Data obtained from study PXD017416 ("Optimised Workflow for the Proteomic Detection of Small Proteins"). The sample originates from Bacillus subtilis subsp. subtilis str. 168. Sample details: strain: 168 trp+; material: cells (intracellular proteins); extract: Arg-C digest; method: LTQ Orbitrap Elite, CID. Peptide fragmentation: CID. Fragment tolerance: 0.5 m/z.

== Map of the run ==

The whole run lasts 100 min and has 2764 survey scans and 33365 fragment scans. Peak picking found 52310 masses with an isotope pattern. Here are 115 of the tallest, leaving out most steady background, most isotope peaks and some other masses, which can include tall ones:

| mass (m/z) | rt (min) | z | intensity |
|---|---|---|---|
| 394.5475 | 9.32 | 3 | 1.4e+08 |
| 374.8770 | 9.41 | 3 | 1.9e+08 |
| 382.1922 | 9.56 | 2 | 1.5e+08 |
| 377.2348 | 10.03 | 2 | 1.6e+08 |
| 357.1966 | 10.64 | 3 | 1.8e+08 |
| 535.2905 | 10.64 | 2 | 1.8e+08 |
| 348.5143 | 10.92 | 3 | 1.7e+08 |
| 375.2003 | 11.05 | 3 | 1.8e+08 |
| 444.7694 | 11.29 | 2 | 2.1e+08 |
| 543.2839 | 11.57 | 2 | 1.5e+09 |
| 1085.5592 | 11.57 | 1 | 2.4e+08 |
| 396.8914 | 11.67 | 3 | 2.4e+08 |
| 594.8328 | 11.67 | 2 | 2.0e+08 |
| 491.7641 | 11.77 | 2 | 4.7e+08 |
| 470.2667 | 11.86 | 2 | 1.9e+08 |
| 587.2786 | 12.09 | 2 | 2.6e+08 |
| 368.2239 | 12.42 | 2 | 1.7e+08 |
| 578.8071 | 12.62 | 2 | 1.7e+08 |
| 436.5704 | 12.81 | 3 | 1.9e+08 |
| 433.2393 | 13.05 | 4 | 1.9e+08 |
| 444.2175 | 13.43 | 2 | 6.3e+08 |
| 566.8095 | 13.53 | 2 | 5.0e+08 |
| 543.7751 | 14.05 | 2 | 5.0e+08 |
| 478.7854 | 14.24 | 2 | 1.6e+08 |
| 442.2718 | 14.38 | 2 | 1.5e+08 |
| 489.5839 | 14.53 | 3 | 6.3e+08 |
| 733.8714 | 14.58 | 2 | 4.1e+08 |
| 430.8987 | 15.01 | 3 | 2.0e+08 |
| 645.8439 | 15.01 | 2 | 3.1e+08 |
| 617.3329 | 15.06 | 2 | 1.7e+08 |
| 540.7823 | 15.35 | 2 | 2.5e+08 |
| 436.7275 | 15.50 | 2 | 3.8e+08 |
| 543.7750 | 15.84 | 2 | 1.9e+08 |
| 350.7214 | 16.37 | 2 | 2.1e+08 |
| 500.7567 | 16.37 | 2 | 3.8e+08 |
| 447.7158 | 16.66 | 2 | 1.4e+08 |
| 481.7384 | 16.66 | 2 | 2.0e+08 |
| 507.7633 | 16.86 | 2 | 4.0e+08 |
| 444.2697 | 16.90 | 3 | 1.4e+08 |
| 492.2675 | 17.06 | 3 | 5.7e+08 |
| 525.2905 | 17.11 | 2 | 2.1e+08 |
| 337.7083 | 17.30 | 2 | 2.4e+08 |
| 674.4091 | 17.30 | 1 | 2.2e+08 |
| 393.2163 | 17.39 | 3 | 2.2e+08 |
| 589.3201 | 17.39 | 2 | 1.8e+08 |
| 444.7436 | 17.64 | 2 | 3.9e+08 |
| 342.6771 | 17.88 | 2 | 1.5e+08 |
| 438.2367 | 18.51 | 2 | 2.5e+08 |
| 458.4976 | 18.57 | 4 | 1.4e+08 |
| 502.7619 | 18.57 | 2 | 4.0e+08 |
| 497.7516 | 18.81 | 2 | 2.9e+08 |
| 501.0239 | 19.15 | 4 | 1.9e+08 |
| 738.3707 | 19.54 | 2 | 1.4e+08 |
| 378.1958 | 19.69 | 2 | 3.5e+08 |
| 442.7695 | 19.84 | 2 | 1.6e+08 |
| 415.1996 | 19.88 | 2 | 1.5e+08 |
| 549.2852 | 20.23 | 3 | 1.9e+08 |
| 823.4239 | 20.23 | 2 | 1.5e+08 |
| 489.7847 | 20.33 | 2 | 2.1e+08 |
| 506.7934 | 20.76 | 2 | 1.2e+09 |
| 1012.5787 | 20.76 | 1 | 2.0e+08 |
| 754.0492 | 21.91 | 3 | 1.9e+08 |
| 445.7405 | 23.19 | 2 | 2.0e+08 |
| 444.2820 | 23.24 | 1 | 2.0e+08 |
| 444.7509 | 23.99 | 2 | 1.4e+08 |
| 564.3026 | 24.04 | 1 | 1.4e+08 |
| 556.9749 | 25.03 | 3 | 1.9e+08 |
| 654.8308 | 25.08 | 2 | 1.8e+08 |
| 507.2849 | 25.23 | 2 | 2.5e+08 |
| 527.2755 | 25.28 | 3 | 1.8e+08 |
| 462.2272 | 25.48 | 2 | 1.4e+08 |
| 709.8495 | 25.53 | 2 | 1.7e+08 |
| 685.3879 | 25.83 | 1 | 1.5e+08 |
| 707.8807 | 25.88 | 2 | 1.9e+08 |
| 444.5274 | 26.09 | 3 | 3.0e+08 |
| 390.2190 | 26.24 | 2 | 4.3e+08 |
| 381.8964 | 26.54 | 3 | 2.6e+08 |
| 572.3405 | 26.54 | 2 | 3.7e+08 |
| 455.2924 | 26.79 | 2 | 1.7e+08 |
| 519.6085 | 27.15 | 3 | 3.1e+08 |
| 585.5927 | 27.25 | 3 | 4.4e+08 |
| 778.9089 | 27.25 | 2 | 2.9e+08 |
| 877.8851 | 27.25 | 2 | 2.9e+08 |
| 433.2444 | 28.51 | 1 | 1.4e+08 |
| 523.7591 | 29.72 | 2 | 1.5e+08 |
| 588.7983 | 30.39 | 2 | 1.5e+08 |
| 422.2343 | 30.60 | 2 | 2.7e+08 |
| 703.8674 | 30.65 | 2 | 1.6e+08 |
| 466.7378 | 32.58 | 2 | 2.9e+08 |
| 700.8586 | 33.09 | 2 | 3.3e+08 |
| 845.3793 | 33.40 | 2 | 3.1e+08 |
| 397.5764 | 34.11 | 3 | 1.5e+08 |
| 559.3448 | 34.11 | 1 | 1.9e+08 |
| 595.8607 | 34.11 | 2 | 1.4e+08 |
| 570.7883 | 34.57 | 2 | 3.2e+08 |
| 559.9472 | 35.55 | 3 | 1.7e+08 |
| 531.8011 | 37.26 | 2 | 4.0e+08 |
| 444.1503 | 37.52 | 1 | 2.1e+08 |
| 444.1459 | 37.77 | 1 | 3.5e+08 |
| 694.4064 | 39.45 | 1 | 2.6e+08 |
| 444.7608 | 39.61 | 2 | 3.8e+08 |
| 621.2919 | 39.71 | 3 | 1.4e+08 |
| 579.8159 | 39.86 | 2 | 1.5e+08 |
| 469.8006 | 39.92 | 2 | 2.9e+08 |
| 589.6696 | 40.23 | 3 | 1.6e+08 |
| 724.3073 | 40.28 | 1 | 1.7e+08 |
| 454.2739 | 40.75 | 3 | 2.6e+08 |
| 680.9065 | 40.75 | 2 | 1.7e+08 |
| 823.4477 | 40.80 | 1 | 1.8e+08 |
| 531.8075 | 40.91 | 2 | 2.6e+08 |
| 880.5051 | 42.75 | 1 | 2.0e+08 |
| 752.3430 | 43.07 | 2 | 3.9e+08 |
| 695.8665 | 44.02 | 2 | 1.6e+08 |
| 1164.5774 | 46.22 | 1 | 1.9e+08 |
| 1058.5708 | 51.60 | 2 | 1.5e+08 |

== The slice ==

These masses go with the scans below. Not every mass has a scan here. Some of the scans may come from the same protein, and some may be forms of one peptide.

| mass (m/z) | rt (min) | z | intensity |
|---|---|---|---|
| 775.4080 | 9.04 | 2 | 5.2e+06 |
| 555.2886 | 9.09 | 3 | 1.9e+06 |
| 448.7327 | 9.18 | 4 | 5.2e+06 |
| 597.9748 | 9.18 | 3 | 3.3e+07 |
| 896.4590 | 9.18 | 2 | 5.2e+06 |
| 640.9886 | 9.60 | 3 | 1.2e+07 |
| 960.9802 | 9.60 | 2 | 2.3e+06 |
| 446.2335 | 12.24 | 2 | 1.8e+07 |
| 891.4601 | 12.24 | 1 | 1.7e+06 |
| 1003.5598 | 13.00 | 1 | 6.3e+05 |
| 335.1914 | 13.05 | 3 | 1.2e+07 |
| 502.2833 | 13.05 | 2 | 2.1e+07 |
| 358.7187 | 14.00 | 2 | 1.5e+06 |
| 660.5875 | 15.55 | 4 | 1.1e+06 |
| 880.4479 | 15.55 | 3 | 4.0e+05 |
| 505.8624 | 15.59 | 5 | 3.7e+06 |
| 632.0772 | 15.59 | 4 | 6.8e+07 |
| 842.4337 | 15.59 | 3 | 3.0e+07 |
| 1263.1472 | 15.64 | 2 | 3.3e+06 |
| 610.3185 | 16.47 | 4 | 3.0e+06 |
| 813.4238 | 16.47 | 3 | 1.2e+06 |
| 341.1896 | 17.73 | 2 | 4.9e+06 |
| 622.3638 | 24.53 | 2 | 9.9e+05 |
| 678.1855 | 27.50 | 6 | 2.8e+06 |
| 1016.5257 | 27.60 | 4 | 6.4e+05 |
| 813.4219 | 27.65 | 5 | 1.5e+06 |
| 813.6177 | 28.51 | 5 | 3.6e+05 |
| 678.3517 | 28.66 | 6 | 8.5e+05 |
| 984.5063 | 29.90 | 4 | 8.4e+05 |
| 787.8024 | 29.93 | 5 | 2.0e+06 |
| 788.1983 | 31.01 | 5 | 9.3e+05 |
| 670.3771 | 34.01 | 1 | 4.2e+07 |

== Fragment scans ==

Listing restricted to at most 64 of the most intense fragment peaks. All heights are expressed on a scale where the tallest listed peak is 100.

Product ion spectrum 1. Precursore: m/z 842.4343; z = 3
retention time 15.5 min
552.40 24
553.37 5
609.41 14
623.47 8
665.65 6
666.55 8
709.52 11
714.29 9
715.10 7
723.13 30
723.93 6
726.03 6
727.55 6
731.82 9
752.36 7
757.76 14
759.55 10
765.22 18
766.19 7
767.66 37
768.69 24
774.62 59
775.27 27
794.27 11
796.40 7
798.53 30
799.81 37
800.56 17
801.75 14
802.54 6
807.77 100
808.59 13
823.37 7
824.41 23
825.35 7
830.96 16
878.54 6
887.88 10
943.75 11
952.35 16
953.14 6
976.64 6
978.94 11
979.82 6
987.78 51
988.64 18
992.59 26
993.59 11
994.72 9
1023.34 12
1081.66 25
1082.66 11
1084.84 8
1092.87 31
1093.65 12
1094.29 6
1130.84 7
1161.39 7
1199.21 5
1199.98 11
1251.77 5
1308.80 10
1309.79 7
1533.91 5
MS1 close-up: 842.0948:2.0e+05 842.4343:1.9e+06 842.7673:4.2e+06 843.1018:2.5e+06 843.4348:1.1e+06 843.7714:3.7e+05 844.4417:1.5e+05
Peak annotations: 552.40 y5 | 623.47 y6 | 752.36 y7 | 1081.66 y10 | 1251.77 y12 | 1308.80 y13 | 1533.91 y15 | 767.66 y15++ | 824.41 y16++ | 1023.34 y20++ | 1130.84 y22++ | 1199.21 y23++ | 799.81 y23+++ | 878.54 b8 | 992.59 b9 | 609.41 b11++ | 666.55 b13++ | 723.13 b14++ | 823.37 b16++ | 887.88 b17++ | 952.35 b18++ | 987.78 b19++ | 1092.87 b21++ | 1161.39 b22++ | 774.62 b22+++ | 976.64 y9-H2O | 807.77 b23+++ or b7 | 553.37 y5 isotope | 993.59 b9 isotope | 1082.66 y10 isotope | 1309.79 y13 isotope
Rank 1: KHSKPTQANPQGGISNQEAPIHVS (0.99)
Source protein: Large ribosomal subunit protein uL24 (rplX, P0CI78)

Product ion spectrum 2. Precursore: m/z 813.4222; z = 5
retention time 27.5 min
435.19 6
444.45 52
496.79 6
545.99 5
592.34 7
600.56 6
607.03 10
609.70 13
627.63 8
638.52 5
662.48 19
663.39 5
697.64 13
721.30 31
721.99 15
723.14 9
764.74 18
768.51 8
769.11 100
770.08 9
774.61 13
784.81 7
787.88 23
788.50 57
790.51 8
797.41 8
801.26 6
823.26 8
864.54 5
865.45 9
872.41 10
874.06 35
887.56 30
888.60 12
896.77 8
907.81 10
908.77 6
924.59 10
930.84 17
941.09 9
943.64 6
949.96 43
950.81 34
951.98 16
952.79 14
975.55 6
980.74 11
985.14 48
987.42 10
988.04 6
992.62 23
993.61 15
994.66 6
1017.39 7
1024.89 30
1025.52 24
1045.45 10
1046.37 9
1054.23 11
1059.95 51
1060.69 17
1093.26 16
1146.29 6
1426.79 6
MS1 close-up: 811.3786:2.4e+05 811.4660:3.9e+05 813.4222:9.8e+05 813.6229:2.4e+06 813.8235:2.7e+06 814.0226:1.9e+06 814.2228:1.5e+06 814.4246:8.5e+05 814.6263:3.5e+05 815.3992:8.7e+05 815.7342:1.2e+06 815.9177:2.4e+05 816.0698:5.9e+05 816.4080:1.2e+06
Against scan 1, the neutral mass is about 1537.79 Da heavier. Shared peaks include scan 1's b9, b11++, b19++ and b22+++.
Peak annotations: 662.48 y6 | 790.51 y7 | 887.56 y8 | 444.45 y8++ | 607.03 y11++ | 721.99 y13++ | 1045.45 y19++ | 697.64 y19+++ | 721.30 y20+++ | 874.06 y24+++ | 930.84 y26+++ | 949.96 y27+++ | 1024.89 y29+++ | 992.62 b9 | 496.79 b9++ | 609.70 b11++ | 987.42 b19++ | 774.61 b22+++ | 907.81 b26+++ | 1059.95 b30+++ | 975.55 b9-NH3 | 663.39 y6 isotope | 888.60 y8 isotope | 993.61 b9 isotope
Rank 1: KHSKPTQANPQGGISNQEAPIHVSNVMPLDPKTGEVTR (0.90)
Source protein: Large ribosomal subunit protein uL24 (rplX, P0CI78)

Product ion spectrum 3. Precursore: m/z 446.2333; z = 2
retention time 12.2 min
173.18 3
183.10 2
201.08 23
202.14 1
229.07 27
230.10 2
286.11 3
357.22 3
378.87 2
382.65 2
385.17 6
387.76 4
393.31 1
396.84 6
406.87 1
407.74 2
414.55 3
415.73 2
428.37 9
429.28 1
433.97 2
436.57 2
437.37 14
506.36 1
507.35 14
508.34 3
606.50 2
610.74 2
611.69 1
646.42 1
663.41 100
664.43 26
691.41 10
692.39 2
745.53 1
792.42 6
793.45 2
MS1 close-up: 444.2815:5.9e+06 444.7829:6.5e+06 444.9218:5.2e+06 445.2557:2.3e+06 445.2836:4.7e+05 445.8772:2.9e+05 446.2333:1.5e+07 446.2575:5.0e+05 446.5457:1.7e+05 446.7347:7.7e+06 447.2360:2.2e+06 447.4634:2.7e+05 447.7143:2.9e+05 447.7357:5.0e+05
Peak annotations: 507.35 y4 | 606.50 y5 | 663.41 y6 | 792.42 y7 | 396.84 y7++ | 229.07 b2 | 286.11 b3 | 385.17 b4 | 387.76 y7-H2O++ | 201.08 a2 | 357.22 a4 | 437.37 precursor-H2O++ | 508.34 y4 isotope | 664.43 y6 isotope | 793.45 y7 isotope
Rank 1: VEGVNM[+15.9949]VK (0.99)
Source protein: Large ribosomal subunit protein uL24 (rplX, P0CI78)

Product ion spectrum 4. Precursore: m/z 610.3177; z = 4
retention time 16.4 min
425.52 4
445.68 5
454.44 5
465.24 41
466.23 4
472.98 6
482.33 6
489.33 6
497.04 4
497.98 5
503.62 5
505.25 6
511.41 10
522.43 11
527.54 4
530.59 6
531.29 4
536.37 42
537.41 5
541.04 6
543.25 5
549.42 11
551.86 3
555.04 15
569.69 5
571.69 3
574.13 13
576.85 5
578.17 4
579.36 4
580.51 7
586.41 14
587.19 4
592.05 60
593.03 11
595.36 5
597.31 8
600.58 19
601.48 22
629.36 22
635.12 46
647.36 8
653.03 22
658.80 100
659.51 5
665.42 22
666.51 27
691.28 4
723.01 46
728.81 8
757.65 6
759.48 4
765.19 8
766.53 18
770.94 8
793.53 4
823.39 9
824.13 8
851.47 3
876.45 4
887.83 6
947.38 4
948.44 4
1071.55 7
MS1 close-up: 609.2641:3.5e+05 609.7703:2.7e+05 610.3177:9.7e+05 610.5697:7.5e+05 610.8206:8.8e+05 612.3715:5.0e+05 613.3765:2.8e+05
Compared with scan 1, this peptide measures about 87.04 Da lighter. Shared peaks include that scan's b14++ and b16++. Shifted by that mass: scan 1's y5 to 465.24 (y4 here), y6 to 536.37 (y5 here), y7 to 665.42 (y6 here).
Peak annotations: 465.24 y4 | 536.37 y5 | 665.42 y6 | 793.53 y7 | 723.01 b14++ | 766.53 b15++ | 511.41 b15+++ | 823.39 b16++ | 549.42 b16+++ | 592.05 b17+++ | 635.12 b18+++ | 658.80 b19+++ | 728.81 b21+++ | 647.36 y6-H2O | 600.58 b11-H2O++ | 666.51 b13++ or y13-H2O++ | 466.23 y4 isotope | 537.41 y5 isotope
Rank 1: KHSKPTQANPQGGISNQEAPIHV (0.99)
Source protein: Large ribosomal subunit protein uL24 (rplX, P0CI78)

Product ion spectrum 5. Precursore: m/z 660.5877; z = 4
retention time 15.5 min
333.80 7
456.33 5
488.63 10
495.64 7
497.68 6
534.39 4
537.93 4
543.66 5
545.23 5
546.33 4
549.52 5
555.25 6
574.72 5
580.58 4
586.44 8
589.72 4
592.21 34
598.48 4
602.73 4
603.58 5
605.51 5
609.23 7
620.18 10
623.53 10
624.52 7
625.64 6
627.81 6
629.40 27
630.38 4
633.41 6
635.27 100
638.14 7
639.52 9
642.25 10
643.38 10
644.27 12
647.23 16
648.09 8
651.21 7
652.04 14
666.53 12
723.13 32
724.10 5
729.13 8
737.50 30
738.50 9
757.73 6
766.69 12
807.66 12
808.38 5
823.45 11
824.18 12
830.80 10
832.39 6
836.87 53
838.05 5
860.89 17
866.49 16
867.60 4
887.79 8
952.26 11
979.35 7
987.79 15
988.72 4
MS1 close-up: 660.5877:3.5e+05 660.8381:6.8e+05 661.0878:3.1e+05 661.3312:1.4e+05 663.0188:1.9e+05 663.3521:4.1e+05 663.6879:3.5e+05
Against scan 1, the neutral mass is about 114.04 Da heavier. Recurring here: that scan's b14++, b16++, b17++, b18++ and b19++. Moved by the same mass: that scan's y6 to 737.50 (y7 here), y7 to 866.49 (y8 here).
Peak annotations: 456.33 y4 | 737.50 y7 | 866.49 y8 | 638.14 b12++ | 723.13 b14++ | 766.69 b15++ | 823.45 b16++ | 887.79 b17++ | 592.21 b17+++ | 952.26 b18++ | 635.27 b18+++ | 987.79 b19++ | 836.87 b24+++ | 666.53 y6 or b13++ | 807.66 b7 or b23+++ | 738.50 y7 isotope | 867.60 y8 isotope
Rank 1: KHSKPTQANPQGGISNQEAPIHVSN (0.99)
Source protein: Large ribosomal subunit protein uL24 (rplX, P0CI78)

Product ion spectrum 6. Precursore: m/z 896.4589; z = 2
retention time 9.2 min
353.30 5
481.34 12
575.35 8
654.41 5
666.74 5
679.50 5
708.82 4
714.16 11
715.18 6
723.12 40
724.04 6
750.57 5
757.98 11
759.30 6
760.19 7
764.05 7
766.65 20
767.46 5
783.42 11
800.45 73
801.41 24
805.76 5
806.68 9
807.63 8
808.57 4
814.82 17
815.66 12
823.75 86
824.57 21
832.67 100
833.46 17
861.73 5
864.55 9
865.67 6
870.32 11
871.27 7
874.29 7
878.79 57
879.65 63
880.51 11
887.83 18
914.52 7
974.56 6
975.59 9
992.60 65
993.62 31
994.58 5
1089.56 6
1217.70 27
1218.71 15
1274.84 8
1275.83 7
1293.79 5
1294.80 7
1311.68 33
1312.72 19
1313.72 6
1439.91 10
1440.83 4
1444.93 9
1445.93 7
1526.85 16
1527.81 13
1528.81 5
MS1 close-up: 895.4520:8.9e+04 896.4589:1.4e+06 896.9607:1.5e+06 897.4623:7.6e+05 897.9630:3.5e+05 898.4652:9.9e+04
Against scan 1, the neutral mass is about 733.38 Da lighter. Recurring here: that scan's b9 and b14++. Moved by the same mass, divided by the ion's charge: that scan's y13 to 575.35 (y6 here), y15 to 800.45 (y8 here), y22++ to 764.05 (y15++ here), y23++ to 832.67 (y16++ here).
Peak annotations: 575.35 y6 | 800.45 y8 | 914.52 y9 | 1311.68 y13 | 1439.91 y14 | 1526.85 y15 | 764.05 y15++ | 832.67 y16++ | 353.30 b3 | 481.34 b4 | 679.50 b6 | 992.60 b9 | 1089.56 b10 | 1217.70 b11 | 1274.84 b12 | 1444.93 b14 | 723.12 b14++ | 766.65 b15++ | 783.42 y8-NH3 | 1293.79 y13-H2O | 1294.80 y13-NH3 | 974.56 b9-H2O | 975.59 b9-NH3 | 823.75 b16++ or y16-H2O++ | 887.83 precursor-H2O++ | 801.41 y8 isotope | 993.62 b9 isotope | 1218.71 b11 isotope | 1275.83 b12 isotope | 1312.72 y13 isotope | 1440.83 y14 isotope | 1445.93 b14 isotope | 1527.81 y15 isotope
Rank 1: KHSKPTQANPQGGISNQ (0.99)
Source protein: Large ribosomal subunit protein uL24 (rplX, P0CI78)

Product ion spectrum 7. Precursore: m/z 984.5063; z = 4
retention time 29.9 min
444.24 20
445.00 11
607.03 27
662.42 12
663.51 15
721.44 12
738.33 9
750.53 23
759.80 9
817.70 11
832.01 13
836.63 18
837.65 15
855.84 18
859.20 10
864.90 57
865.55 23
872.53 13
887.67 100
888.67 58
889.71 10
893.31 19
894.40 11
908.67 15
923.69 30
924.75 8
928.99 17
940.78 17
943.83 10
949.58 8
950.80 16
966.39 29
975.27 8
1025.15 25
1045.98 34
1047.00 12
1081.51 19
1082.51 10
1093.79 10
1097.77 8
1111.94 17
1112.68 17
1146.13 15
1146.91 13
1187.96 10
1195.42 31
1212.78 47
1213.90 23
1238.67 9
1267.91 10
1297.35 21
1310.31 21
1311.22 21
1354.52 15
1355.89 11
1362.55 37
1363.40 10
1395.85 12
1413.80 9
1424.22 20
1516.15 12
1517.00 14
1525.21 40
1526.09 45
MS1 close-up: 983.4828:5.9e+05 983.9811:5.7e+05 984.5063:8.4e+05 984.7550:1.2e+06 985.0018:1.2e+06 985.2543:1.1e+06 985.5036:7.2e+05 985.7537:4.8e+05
Against scan 2, this peptide measures about 128.08 Da lighter. The peaks in common include that scan's y6, y8, y11++ and y20+++. Shifted by that mass, divided by the ion's charge: that scan's b19++ to 923.69 (b18++ here), b26+++ to 864.90 (b25+++ here).
Peak annotations: 662.42 y6 | 887.67 y8 | 1212.78 y11 | 607.03 y11++ | 940.78 y17++ | 1045.98 y19++ | 1081.51 y20++ | 721.44 y20+++ | 1310.31 y24++ | 1424.22 y27++ | 1195.42 y34+++ | 750.53 b7 | 759.80 b15++ | 923.69 b18++ | 864.90 b25+++ | 1362.55 b26++ | 1525.21 b29++ | 1187.96 b34+++ | 888.67 y8 isotope | 1213.90 y11 isotope
Rank 1: HSKPTQANPQGGISNQEAPIHVSNVMPLDPKTGEVTR (0.90)
Source protein: Large ribosomal subunit protein uL24 (rplX, P0CI78)

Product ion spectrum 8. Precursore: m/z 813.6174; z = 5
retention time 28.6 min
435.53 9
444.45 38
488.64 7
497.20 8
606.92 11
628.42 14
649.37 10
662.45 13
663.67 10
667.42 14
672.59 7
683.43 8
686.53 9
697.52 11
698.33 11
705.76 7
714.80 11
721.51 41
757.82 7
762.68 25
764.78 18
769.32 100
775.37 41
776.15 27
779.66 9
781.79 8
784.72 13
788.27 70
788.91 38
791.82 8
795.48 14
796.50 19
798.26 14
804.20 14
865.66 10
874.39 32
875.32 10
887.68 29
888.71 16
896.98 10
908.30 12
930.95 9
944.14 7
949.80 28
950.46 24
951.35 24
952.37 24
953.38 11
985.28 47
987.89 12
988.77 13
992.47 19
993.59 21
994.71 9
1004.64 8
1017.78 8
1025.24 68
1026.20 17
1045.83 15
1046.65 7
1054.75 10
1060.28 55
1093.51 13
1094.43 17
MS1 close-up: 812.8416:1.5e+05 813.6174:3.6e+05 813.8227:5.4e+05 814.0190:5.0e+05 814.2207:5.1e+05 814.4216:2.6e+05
Peak annotations: 444.45 y8++ | 672.59 y12++ | 1045.83 y19++ | 662.45 y6 or b6-NH3 | 887.68 y8 or b17++ | 992.47 b9 or y28+++
Rank 1: KHSKPTQANPQGGISNQEAPIHVSNVMPLDPKTGEVTR at M+1 (0.15); KHSKPTQAN[+0.9840]PQGGISNQEAPIHVSNVMPLDPKTGEVTR (0.15); KHSKPTQ[+0.9840]ANPQGGISNQEAPIHVSNVMPLDPKTGEVTR (0.15); KHSKPTQANPQGGISN[+0.9840]QEAPIHVSNVMPLDPKTGEVTR (0.10)
Source protein: Large ribosomal subunit protein uL24 (rplX, P0CI78), if the peptide is right

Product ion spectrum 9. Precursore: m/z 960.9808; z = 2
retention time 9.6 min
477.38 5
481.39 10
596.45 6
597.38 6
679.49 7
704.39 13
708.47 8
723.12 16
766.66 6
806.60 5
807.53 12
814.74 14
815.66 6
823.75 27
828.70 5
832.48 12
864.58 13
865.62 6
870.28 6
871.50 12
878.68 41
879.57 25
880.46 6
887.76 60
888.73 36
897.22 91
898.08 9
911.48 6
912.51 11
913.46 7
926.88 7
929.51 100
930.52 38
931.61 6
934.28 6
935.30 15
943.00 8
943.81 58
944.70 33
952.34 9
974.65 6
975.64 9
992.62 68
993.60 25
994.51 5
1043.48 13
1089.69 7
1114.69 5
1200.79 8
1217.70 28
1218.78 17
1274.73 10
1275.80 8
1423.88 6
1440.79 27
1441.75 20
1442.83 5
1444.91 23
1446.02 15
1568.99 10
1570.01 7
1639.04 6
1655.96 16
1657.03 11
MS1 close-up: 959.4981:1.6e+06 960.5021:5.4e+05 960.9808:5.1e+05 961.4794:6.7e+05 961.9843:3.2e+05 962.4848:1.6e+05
Compared with scan 6, the neutral mass is about 129.04 Da heavier. Recurring here: scan 6's b4, b6, b9, b10, b11, b12, b14 and b14++. Moved by the same mass: scan 6's y6 to 704.39 (y7 here), y8 to 929.51 (y9 here), y9 to 1043.48 (y10 here), y13 to 1440.79 (y14 here), y14 to 1568.99 (y15 here).
Peak annotations: 477.38 y4 | 704.39 y7 | 832.48 y8 | 929.51 y9 | 1043.48 y10 | 1114.69 y11 | 1440.79 y14 | 1568.99 y15 | 1655.96 y16 | 828.70 y16++ | 897.22 y17++ | 481.39 b4 | 679.49 b6 | 807.53 b7 | 878.68 b8 | 992.62 b9 | 1089.69 b10 | 1217.70 b11 | 1274.73 b12 | 1444.91 b14 | 723.12 b14++ | 823.75 b16++ | 887.76 b17++ | 911.48 y9-H2O | 912.51 y9-NH3 | 974.65 b9-H2O | 975.64 b9-NH3 | 1200.79 b11-NH3 | 952.34 precursor-H2O++ | 879.57 b8 isotope | 913.46 y9-NH3 isotope | 930.52 y9 isotope | 993.60 b9 isotope | 1218.78 b11 isotope | 1275.80 b12 isotope | 1441.75 y14 isotope | 1446.02 b14 isotope | 1570.01 y15 isotope | 1657.03 y16 isotope
Rank 1: KHSKPTQANPQGGISNQE (0.99)
Source protein: Large ribosomal subunit protein uL24 (rplX, P0CI78)

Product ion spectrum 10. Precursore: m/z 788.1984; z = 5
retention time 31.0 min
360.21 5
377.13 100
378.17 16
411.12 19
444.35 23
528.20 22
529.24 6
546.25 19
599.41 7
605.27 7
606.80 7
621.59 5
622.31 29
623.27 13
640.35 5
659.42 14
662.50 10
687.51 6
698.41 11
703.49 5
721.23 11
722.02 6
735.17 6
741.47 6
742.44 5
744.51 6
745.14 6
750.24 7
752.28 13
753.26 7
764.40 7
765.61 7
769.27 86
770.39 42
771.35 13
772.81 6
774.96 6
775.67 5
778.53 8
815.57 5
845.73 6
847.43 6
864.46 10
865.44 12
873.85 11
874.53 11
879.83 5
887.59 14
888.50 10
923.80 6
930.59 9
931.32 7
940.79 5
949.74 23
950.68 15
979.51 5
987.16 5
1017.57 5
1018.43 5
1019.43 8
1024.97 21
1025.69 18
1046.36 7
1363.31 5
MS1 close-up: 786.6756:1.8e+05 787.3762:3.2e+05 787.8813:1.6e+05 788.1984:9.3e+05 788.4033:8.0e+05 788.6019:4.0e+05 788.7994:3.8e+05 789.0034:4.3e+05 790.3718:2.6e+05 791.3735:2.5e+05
Peak annotations: 662.50 y6 | 887.59 y8 | 444.35 y8++ | 1046.36 y19++ | 874.53 y24+++ | 1024.97 y29+++ | 865.44 b8 | 546.25 b10++ | 659.42 b13++ | 1363.31 b26++ | 847.43 b8-H2O
Rank 1: HSKPTQAN[+0.9840]PQGGISNQEAPIHVSN[+0.9840]VMPLDPKTGEVTR (0.25); HSKPTQANPQ[+0.9840]GGISNQEAPIHVSN[+0.9840]VMPLDPKTGEVTR (0.20); HSKPTQAN[+0.9840]PQGGISNQEAPIHVSNVMPLDPKTGEVTR at M+1 (0.15); HSKPTQ[+0.9840]ANPQGGISNQEAPIHVSN[+0.9840]VMPLDPKTGEVTR (0.10)
Source protein: Large ribosomal subunit protein uL24 (rplX, P0CI78), if the peptide is right

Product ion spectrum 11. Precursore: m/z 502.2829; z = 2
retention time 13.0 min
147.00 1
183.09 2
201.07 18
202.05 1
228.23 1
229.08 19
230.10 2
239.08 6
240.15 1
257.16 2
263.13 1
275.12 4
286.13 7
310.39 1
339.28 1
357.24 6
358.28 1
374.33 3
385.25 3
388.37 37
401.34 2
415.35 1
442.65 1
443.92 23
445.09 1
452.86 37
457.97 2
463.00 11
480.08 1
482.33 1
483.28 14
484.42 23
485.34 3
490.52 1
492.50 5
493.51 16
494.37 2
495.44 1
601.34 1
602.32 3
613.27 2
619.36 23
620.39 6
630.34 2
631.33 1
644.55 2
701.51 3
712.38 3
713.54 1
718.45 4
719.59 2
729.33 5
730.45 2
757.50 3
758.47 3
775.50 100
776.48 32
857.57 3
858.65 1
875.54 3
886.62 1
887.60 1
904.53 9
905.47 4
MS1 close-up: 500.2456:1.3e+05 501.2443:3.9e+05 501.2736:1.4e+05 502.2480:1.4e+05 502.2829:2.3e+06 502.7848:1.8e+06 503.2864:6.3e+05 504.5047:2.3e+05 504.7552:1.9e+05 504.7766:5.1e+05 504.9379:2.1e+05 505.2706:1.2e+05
Relative to scan 3, this peptide measures about 112.10 Da heavier. The peaks in common include that scan's b2, b3 and b4. Shifted by that mass, divided by the ion's charge: that scan's y4 to 619.36 (y5 here), y5 to 718.45 (y6 here), y6 to 775.50 (y7 here), y7 to 904.53 (y8 here), y7++ to 452.86 (y8++ here).
Peak annotations: 275.12 y2 | 374.33 y3 | 619.36 y5 | 718.45 y6 | 775.50 y7 | 388.37 y7++ | 904.53 y8 | 452.86 y8++ | 229.08 b2 | 286.13 b3 | 385.25 b4 | 630.34 b6 | 729.33 b7 | 857.57 b8 | 757.50 y7-H2O | 758.47 y7-NH3 | 443.92 y8-H2O++ | 712.38 b7-NH3 | 201.07 a2 | 493.51 precursor-H2O++ | 620.39 y5 isotope | 631.33 b6 isotope | 713.54 b7-NH3 isotope | 719.59 y6 isotope | 730.45 b7 isotope | 776.48 y7 isotope | 858.65 b8 isotope | 905.47 y8 isotope
Rank 1: VEGVNMVKK (0.99)
Source protein: Large ribosomal subunit protein uL24 (rplX, P0CI78)

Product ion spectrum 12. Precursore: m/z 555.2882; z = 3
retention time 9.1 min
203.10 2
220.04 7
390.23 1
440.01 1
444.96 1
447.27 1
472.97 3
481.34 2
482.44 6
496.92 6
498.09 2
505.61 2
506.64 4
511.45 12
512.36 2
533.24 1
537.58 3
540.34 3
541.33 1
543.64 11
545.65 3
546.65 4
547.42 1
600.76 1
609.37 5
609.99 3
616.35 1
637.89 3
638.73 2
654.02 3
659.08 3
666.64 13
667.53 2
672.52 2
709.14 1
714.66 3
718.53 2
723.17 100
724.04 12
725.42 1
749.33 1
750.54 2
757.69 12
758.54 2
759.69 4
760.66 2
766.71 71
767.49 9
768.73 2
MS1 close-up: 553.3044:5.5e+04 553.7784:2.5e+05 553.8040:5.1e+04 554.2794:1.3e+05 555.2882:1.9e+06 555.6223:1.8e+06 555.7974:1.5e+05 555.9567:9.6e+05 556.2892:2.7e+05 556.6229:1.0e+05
Compared with scan 6, this peptide measures about 128.06 Da lighter. Recurring here: scan 6's b14++ and b15++. Shifted by that mass: scan 6's y8 to 672.52 (y7 here).
Peak annotations: 220.04 y2 | 672.52 y7 | 496.92 b9++ | 609.37 b11++ | 637.89 b12++ | 666.64 b13++ | 723.17 b14++ | 766.71 b15++ | 511.45 b15+++ | 757.69 b15-H2O++
Rank 1: KHSKPTQANPQGGISN (0.99)
Source protein: Large ribosomal subunit protein uL24 (rplX, P0CI78)

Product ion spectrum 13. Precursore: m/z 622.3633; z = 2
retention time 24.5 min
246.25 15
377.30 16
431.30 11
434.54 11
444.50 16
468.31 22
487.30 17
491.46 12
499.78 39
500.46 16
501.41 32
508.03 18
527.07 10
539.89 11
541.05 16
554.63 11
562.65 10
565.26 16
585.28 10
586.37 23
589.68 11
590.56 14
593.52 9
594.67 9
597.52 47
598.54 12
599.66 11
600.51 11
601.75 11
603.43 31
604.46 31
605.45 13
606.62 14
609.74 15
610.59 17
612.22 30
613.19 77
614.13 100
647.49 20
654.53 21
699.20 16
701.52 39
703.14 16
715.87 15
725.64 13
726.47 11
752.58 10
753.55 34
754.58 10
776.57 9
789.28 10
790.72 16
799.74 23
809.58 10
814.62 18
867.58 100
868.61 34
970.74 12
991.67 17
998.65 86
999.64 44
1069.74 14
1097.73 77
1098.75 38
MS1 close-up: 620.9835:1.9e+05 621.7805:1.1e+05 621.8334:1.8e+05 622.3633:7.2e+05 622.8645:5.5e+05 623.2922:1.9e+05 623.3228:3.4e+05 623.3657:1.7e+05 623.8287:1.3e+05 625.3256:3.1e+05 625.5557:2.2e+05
Peak annotations: 246.25 y2 | 377.30 y3 | 590.56 y5 | 647.49 y6 | 776.57 y7 | 468.31 b4 | 597.52 b5 | 654.53 b6 | 753.55 b7 | 867.58 b8 | 998.65 b9 | 1097.73 b10 | 1069.74 y10-H2O or a10 | 613.19 precursor-H2O++ | 598.54 b5 isotope | 754.58 b7 isotope | 868.61 b8 isotope | 999.64 b9 isotope | 1098.75 b10 isotope
Rank 1: RVLVEGVNMVK (0.99)
Source protein: Large ribosomal subunit protein uL24 (rplX, P0CI78)

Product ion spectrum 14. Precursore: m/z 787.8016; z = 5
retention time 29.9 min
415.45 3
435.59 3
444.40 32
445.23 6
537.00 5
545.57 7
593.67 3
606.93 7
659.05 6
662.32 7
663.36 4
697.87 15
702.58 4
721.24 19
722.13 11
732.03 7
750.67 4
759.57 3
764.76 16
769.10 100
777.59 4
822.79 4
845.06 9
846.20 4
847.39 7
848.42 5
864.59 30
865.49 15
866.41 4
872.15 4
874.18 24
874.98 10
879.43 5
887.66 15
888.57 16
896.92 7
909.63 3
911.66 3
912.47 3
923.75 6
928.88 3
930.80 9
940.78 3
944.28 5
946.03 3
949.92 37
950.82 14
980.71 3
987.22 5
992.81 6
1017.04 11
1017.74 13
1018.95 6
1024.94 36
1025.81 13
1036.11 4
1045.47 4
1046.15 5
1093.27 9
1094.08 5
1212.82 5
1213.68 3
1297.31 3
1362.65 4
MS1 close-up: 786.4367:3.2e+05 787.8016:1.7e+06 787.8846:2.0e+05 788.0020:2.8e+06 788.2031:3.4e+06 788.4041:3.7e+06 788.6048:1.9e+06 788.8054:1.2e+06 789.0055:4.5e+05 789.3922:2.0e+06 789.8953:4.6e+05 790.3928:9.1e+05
The same neutral mass as scan 7, at another charge and at about the same time. Shared peaks include that scan's b18++, y8, y11 and y20+++.
Peak annotations: 887.66 y8 | 444.40 y8++ | 1212.82 y11 | 697.87 y19+++ | 721.24 y20+++ | 845.06 y23+++ | 874.18 y24+++ | 930.80 y26+++ | 949.92 y27+++ | 1024.94 y29+++ | 864.59 b8 | 923.75 b18++ | 1017.04 b29+++ | 865.49 b8 isotope | 1213.68 y11 isotope
Rank 1: HSKPTQANPQGGISNQEAPIHVSNVMPLDPKTGEVTR (0.90)
Source protein: Large ribosomal subunit protein uL24 (rplX, P0CI78)

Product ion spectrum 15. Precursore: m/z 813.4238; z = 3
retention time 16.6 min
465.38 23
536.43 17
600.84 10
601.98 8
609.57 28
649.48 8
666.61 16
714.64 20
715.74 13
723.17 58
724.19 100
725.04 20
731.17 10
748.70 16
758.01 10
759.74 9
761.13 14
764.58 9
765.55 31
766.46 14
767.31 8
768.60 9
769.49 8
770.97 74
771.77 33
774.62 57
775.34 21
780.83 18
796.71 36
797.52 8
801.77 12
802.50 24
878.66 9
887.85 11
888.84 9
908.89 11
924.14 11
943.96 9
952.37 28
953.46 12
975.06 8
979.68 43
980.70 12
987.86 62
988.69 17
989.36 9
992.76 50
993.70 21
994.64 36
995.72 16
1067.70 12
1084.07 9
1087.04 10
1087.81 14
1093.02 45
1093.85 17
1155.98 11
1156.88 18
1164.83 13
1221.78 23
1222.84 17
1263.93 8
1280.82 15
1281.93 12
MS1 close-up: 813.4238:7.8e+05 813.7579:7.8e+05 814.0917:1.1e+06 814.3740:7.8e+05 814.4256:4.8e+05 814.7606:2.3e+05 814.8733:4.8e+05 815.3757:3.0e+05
Same neutral mass as scan 4, in a different charge state and at about the same time. The peaks in common include scan 4's b14++, y4 and y5.
Peak annotations: 465.38 y4 | 536.43 y5 | 994.64 y9 | 1164.83 y11 | 1221.78 y12 | 724.19 y14++ | 979.68 y19++ | 1087.04 y21++ | 1155.98 y22++ | 770.97 y22+++ | 878.66 b8 | 992.76 b9 | 609.57 b11++ | 723.17 b14++ | 887.85 b17++ | 952.37 b18++ | 987.86 b19++ | 1093.02 b21++ | 774.62 b22+++ | 666.61 b13++ or y13-H2O++ | 993.70 b9 isotope | 995.72 y9 isotope | 1222.84 y12 isotope
Rank 1: KHSKPTQANPQGGISNQEAPIHV (0.99)
Source protein: Large ribosomal subunit protein uL24 (rplX, P0CI78)

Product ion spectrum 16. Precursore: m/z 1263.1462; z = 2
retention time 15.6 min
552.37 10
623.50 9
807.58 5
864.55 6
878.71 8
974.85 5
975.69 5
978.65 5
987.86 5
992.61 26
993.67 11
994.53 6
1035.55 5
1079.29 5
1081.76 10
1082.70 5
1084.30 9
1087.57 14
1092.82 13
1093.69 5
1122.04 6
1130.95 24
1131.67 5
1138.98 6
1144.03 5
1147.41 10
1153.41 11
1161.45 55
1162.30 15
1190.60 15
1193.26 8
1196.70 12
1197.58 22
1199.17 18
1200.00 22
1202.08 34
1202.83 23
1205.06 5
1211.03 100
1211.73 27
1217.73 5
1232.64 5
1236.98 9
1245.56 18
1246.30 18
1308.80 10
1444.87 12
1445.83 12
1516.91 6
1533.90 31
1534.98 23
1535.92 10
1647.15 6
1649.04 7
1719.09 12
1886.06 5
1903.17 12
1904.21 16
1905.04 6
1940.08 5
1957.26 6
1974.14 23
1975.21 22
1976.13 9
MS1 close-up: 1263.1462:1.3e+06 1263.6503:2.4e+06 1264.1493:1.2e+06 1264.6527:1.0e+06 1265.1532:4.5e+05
The same neutral mass as scan 1, in a different charge state and at about the same time. Shared peaks include that scan's b22++, y5, y6, y10, y13, y15, y22++ and y23++.
Peak annotations: 552.37 y5 | 623.50 y6 | 1081.76 y10 | 1308.80 y13 | 1533.90 y15 | 1719.09 y17 | 974.85 y19++ | 1130.95 y22++ | 1199.17 y23++ | 807.58 b7 | 878.71 b8 | 992.61 b9 | 1217.73 b11 | 1444.87 b14 | 1903.17 b18 | 1974.14 b19 | 1092.82 b21++ | 1161.45 b22++ | 1211.03 b23++ | 1516.91 y15-NH3 | 975.69 b9-NH3 | 1886.06 b18-NH3 | 993.67 b9 isotope | 1082.70 y10 isotope | 1445.83 b14 isotope | 1534.98 y15 isotope | 1904.21 b18 isotope | 1975.21 b19 isotope
Rank 1: KHSKPTQANPQGGISNQEAPIHVS (0.99)
Source protein: Large ribosomal subunit protein uL24 (rplX, P0CI78)

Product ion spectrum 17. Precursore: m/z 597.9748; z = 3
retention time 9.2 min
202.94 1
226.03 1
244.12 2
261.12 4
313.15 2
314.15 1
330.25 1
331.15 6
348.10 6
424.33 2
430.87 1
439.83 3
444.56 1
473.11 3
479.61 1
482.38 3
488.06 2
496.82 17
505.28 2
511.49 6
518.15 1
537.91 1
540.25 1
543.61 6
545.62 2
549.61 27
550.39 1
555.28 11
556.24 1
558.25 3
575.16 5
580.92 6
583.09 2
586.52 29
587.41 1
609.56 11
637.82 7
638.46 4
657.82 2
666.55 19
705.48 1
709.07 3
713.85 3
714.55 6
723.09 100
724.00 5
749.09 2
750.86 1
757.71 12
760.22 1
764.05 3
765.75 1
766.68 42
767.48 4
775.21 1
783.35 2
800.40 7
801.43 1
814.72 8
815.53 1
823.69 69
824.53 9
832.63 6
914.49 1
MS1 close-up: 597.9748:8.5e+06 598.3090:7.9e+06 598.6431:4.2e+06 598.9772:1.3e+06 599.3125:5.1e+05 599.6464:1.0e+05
The same neutral mass as scan 6, at another charge and at about the same time. Recurring here: that scan's b14++, b15++, y6, y8, y15++ and y16++.
Peak annotations: 261.12 y2 | 348.10 y3 | 575.16 y6 | 800.40 y8 | 764.05 y15++ | 832.63 y16++ | 555.28 y16+++ | 439.83 b8++ | 496.82 b9++ | 609.56 b11++ | 637.82 b12++ | 666.55 b13++ | 723.09 b14++ | 766.68 b15++ | 823.69 b16++ | 558.25 y6-NH3 | 713.85 b14-H2O++ | 757.71 b15-H2O++ or b15-NH3++ | 801.43 y8 isotope
Rank 1: KHSKPTQANPQGGISNQ (0.99)
Source protein: Large ribosomal subunit protein uL24 (rplX, P0CI78)

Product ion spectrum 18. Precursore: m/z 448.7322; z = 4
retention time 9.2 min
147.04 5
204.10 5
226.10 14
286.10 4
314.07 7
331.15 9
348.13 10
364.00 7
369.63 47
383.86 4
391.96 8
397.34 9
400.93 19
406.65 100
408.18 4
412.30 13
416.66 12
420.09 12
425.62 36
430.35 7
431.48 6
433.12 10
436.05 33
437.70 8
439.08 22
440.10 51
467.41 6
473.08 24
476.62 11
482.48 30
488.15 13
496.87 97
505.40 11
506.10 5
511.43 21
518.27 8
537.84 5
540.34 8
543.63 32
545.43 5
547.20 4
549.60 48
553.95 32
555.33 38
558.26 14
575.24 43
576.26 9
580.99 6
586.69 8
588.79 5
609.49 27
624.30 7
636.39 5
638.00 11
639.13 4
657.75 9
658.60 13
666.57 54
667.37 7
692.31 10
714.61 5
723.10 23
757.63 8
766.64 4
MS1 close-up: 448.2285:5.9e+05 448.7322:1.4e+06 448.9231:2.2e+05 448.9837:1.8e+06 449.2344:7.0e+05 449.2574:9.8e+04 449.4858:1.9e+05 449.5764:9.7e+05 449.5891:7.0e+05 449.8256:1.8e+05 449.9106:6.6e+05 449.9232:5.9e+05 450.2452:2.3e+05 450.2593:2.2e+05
The same neutral mass as scan 17, in a different charge state and at about the same time. The peaks in common include scan 17's b11++, b12++, b13++, b14++, b15++, y3, y6 and y16+++.
Peak annotations: 147.04 y1 | 348.13 y3 | 518.27 y5 | 575.24 y6 | 555.33 y16+++ | 440.10 b8++ | 496.87 b9++ | 545.43 b10++ | 609.49 b11++ | 406.65 b11+++ | 638.00 b12++ | 425.62 b12+++ | 666.57 b13++ | 723.10 b14++ | 482.48 b14+++ | 766.64 b15++ | 511.43 b15+++ | 558.26 y6-NH3 | 757.63 b15-H2O++ | 576.26 y6 isotope
Rank 1: KHSKPTQANPQGGISNQ (0.99)
Source protein: Large ribosomal subunit protein uL24 (rplX, P0CI78)

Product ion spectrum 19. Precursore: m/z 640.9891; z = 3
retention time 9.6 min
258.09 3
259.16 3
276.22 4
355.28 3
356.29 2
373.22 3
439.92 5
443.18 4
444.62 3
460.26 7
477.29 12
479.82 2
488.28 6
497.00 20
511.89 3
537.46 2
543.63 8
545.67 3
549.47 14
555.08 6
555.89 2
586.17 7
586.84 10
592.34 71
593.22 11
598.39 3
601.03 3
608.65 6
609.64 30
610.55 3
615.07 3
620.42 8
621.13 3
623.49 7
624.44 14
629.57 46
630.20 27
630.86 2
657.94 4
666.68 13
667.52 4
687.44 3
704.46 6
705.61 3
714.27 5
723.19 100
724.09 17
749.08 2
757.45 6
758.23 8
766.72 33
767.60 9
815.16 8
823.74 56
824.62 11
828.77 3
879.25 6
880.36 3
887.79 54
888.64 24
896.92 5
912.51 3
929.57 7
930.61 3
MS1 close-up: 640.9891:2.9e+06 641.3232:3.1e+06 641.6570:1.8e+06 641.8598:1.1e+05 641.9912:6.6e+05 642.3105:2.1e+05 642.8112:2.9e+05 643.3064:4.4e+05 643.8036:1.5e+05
The same neutral mass as scan 9, in a different charge state and at about the same time. The peaks in common include scan 9's b14++, b16++, b17++, y4, y7, y9 and y17++.
Peak annotations: 276.22 y2 | 477.29 y4 | 704.46 y7 | 929.57 y9 | 896.92 y17++ | 497.00 b9++ | 609.64 b11++ | 666.68 b13++ | 723.19 b14++ | 766.72 b15++ | 823.74 b16++ | 549.47 b16+++ | 887.79 b17++ | 592.34 b17+++ | 258.09 y2-H2O | 630.20 y6-NH3 | 705.61 y7 isotope | 930.61 y9 isotope
Rank 1: KHSKPTQANPQGGISNQE (0.99)
Source protein: Large ribosomal subunit protein uL24 (rplX, P0CI78)

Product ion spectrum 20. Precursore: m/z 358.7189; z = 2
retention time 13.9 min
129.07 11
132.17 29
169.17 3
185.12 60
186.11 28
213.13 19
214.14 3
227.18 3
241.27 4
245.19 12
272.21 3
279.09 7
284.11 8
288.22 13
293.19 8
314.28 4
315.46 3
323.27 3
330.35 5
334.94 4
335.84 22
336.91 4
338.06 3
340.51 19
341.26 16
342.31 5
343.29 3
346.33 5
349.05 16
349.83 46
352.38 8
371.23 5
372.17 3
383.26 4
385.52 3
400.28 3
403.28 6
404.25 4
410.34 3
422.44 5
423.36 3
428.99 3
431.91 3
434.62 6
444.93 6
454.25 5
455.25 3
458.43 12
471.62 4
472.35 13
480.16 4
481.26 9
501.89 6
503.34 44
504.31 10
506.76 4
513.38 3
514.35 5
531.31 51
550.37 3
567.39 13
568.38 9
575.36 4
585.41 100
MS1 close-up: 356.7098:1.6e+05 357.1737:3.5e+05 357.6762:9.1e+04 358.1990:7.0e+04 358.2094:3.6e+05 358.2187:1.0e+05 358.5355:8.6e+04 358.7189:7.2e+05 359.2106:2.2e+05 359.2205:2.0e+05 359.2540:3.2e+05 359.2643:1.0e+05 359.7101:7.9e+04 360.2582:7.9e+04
Peak annotations: 132.17 y1 | 245.19 y2 | 346.33 y3 | 403.28 y4 | 531.31 y5 | 186.11 b2 | 314.28 b3 | 371.23 b4 | 472.35 b5 | 585.41 b6 | 227.18 y2-H2O | 513.38 y5-H2O | 514.35 y5-NH3 | 169.17 b2-NH3 | 454.25 b5-H2O | 567.39 b6-H2O | 349.83 precursor-H2O++
Rank 1: GKQGTIL (0.99)
Source protein: Large ribosomal subunit protein uL24 (rplX, P0CI78)

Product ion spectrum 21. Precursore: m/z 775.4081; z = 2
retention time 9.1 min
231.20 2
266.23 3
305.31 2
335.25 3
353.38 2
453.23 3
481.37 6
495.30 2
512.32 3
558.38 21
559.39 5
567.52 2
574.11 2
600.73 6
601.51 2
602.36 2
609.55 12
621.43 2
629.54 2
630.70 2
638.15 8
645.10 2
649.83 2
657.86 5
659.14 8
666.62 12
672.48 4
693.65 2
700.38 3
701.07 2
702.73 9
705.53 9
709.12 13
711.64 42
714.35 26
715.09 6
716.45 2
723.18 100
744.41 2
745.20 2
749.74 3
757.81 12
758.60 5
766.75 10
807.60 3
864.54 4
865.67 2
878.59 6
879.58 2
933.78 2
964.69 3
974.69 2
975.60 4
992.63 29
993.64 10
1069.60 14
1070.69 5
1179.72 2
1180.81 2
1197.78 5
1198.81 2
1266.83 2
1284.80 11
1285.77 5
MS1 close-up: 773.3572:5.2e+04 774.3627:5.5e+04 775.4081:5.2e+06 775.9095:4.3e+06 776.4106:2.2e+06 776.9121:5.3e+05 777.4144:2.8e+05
Relative to scan 12, the neutral mass is about 114.04 Da lighter. Recurring here: scan 12's b11++, b13++ and b14++. Moved by the same mass: that scan's y7 to 558.38 (y6 here).
Peak annotations: 558.38 y6 | 672.48 y7 | 1069.60 y11 | 1197.78 y12 | 1284.80 y13 | 711.64 y14++ | 266.23 b2 | 353.38 b3 | 481.37 b4 | 807.60 b7 | 878.59 b8 | 992.63 b9 | 609.55 b11++ | 666.62 b13++ | 723.18 b14++ | 1179.72 y12-H2O | 702.73 y14-H2O++ | 335.25 b3-H2O | 975.60 b9-NH3 | 964.69 a9 | 766.75 precursor-H2O++ | 559.39 y6 isotope | 879.58 b8 isotope | 993.64 b9 isotope | 1070.69 y11 isotope | 1180.81 y12-H2O isotope | 1198.81 y12 isotope | 1285.77 y13 isotope
Rank 1: KHSKPTQANPQGGIS (0.99)
Source protein: Large ribosomal subunit protein uL24 (rplX, P0CI78)

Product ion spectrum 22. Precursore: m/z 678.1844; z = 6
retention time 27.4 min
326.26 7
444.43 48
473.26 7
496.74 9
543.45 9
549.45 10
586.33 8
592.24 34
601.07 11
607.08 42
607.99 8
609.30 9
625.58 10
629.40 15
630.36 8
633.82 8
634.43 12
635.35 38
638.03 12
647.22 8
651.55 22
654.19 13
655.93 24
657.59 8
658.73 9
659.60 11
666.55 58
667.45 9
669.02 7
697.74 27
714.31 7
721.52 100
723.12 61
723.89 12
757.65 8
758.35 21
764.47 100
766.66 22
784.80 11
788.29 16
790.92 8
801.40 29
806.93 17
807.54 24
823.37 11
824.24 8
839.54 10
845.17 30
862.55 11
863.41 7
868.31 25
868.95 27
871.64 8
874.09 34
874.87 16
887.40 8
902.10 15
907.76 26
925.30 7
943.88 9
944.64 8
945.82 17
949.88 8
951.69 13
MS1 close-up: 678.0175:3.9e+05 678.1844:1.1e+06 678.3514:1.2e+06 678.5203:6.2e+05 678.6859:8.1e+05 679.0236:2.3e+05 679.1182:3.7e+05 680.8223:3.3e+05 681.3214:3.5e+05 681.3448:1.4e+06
Peak annotations: 887.40 y8 | 444.43 y8++ | 607.08 y11++ | 764.47 y21+++ | 874.09 y24+++ | 807.54 b7 | 496.74 b9++ | 609.30 b11++ | 638.03 b12++ | 666.55 b13++ | 723.12 b14++ | 766.66 b15++
Rank 1: KHSKPTQANPQGGISNQEAPIHVSNVMPLDPKTGEVTR at M+1 (0.60); KHSKPTQANPQGGISNQEAPIHVSN[+0.9840]VMPLDPKTGEVTR (0.05); KHSKPTQANPQGGISNQ[+0.9840]EAPIHVSNVMPLDPKTGEVTR (0.05)
Source protein: Large ribosomal subunit protein uL24 (rplX, P0CI78), if the peptide is right

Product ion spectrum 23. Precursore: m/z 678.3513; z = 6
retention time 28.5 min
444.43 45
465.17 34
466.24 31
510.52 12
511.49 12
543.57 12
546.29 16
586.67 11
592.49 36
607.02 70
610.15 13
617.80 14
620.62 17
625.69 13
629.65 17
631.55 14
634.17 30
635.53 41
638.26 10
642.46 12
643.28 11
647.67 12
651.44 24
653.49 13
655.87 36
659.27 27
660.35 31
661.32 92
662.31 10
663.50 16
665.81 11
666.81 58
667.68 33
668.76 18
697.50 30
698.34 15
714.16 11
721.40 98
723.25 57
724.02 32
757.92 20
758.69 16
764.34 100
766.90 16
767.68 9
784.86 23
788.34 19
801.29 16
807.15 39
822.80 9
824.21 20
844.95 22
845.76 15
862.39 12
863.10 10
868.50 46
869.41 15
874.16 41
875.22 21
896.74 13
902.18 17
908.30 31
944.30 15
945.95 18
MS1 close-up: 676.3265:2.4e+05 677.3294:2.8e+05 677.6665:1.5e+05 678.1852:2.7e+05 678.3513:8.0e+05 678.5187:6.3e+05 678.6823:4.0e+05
Peak annotations: nothing assigned
Rank 1: not identified

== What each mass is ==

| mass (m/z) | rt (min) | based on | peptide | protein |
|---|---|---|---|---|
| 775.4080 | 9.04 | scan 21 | KHSKPTQANPQGGIS | rplX |
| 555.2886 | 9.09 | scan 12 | KHSKPTQANPQGGISN | rplX |
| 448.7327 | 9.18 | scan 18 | KHSKPTQANPQGGISNQ | rplX |
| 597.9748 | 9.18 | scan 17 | KHSKPTQANPQGGISNQ | rplX |
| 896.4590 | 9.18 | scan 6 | KHSKPTQANPQGGISNQ | rplX |
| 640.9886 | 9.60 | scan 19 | KHSKPTQANPQGGISNQE | rplX |
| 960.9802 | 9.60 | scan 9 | KHSKPTQANPQGGISNQE | rplX |
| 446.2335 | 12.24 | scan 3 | VEGVNM[+15.9949]VK | rplX |
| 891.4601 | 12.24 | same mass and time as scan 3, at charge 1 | VEGVNM[+15.9949]VK | rplX |
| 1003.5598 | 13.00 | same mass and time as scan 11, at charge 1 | VEGVNMVKK | rplX |
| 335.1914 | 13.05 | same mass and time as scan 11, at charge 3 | VEGVNMVKK | rplX |
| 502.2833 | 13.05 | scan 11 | VEGVNMVKK | rplX |
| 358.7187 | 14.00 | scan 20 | GKQGTIL | rplX |
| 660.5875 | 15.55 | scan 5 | KHSKPTQANPQGGISNQEAPIHVSN | rplX |
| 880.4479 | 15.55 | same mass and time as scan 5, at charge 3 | KHSKPTQANPQGGISNQEAPIHVSN | rplX |
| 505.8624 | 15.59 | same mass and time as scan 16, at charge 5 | KHSKPTQANPQGGISNQEAPIHVS | rplX |
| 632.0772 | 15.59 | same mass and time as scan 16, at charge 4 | KHSKPTQANPQGGISNQEAPIHVS | rplX |
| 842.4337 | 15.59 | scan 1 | KHSKPTQANPQGGISNQEAPIHVS | rplX |
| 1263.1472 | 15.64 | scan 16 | KHSKPTQANPQGGISNQEAPIHVS | rplX |
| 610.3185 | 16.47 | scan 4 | KHSKPTQANPQGGISNQEAPIHV | rplX |
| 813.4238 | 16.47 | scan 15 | KHSKPTQANPQGGISNQEAPIHV | rplX |
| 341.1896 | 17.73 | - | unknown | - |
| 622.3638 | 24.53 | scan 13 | RVLVEGVNMVK | rplX |
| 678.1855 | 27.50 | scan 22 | KHSKPTQANPQGGISNQEAPIHVSNVMPLDPKTGEVTR at M+1 (uncertain) | rplX, if the peptide is right |
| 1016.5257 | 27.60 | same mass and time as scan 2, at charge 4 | KHSKPTQANPQGGISNQEAPIHVSNVMPLDPKTGEVTR | rplX |
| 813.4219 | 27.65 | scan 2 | KHSKPTQANPQGGISNQEAPIHVSNVMPLDPKTGEVTR | rplX |
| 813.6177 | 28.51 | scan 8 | KHSKPTQANPQGGISNQEAPIHVSNVMPLDPKTGEVTR at M+1 (only a guess) | rplX, if the peptide is right |
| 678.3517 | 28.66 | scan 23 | unknown | - |
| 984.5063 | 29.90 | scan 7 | HSKPTQANPQGGISNQEAPIHVSNVMPLDPKTGEVTR | rplX |
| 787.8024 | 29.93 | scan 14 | HSKPTQANPQGGISNQEAPIHVSNVMPLDPKTGEVTR | rplX |
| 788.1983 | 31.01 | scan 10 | HSKPTQAN[+0.9840]PQGGISNQEAPIHVSN[+0.9840]VMPLDPKTGEVTR (only a guess) | rplX, if the peptide is right |
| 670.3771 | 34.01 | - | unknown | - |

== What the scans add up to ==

- Scans 1, 2, 3, 4, 5, 6, 7, 9, 11, 12, 13, 14, 15, 16, 17, 18, 19, 20 and 21: 13 peptides of Large ribosomal subunit protein uL24 (rplX, P0CI78). These scans cover residues 18-24 and 32-80 of its 103 residues. Scans 8, 10 and 22 may belong here too.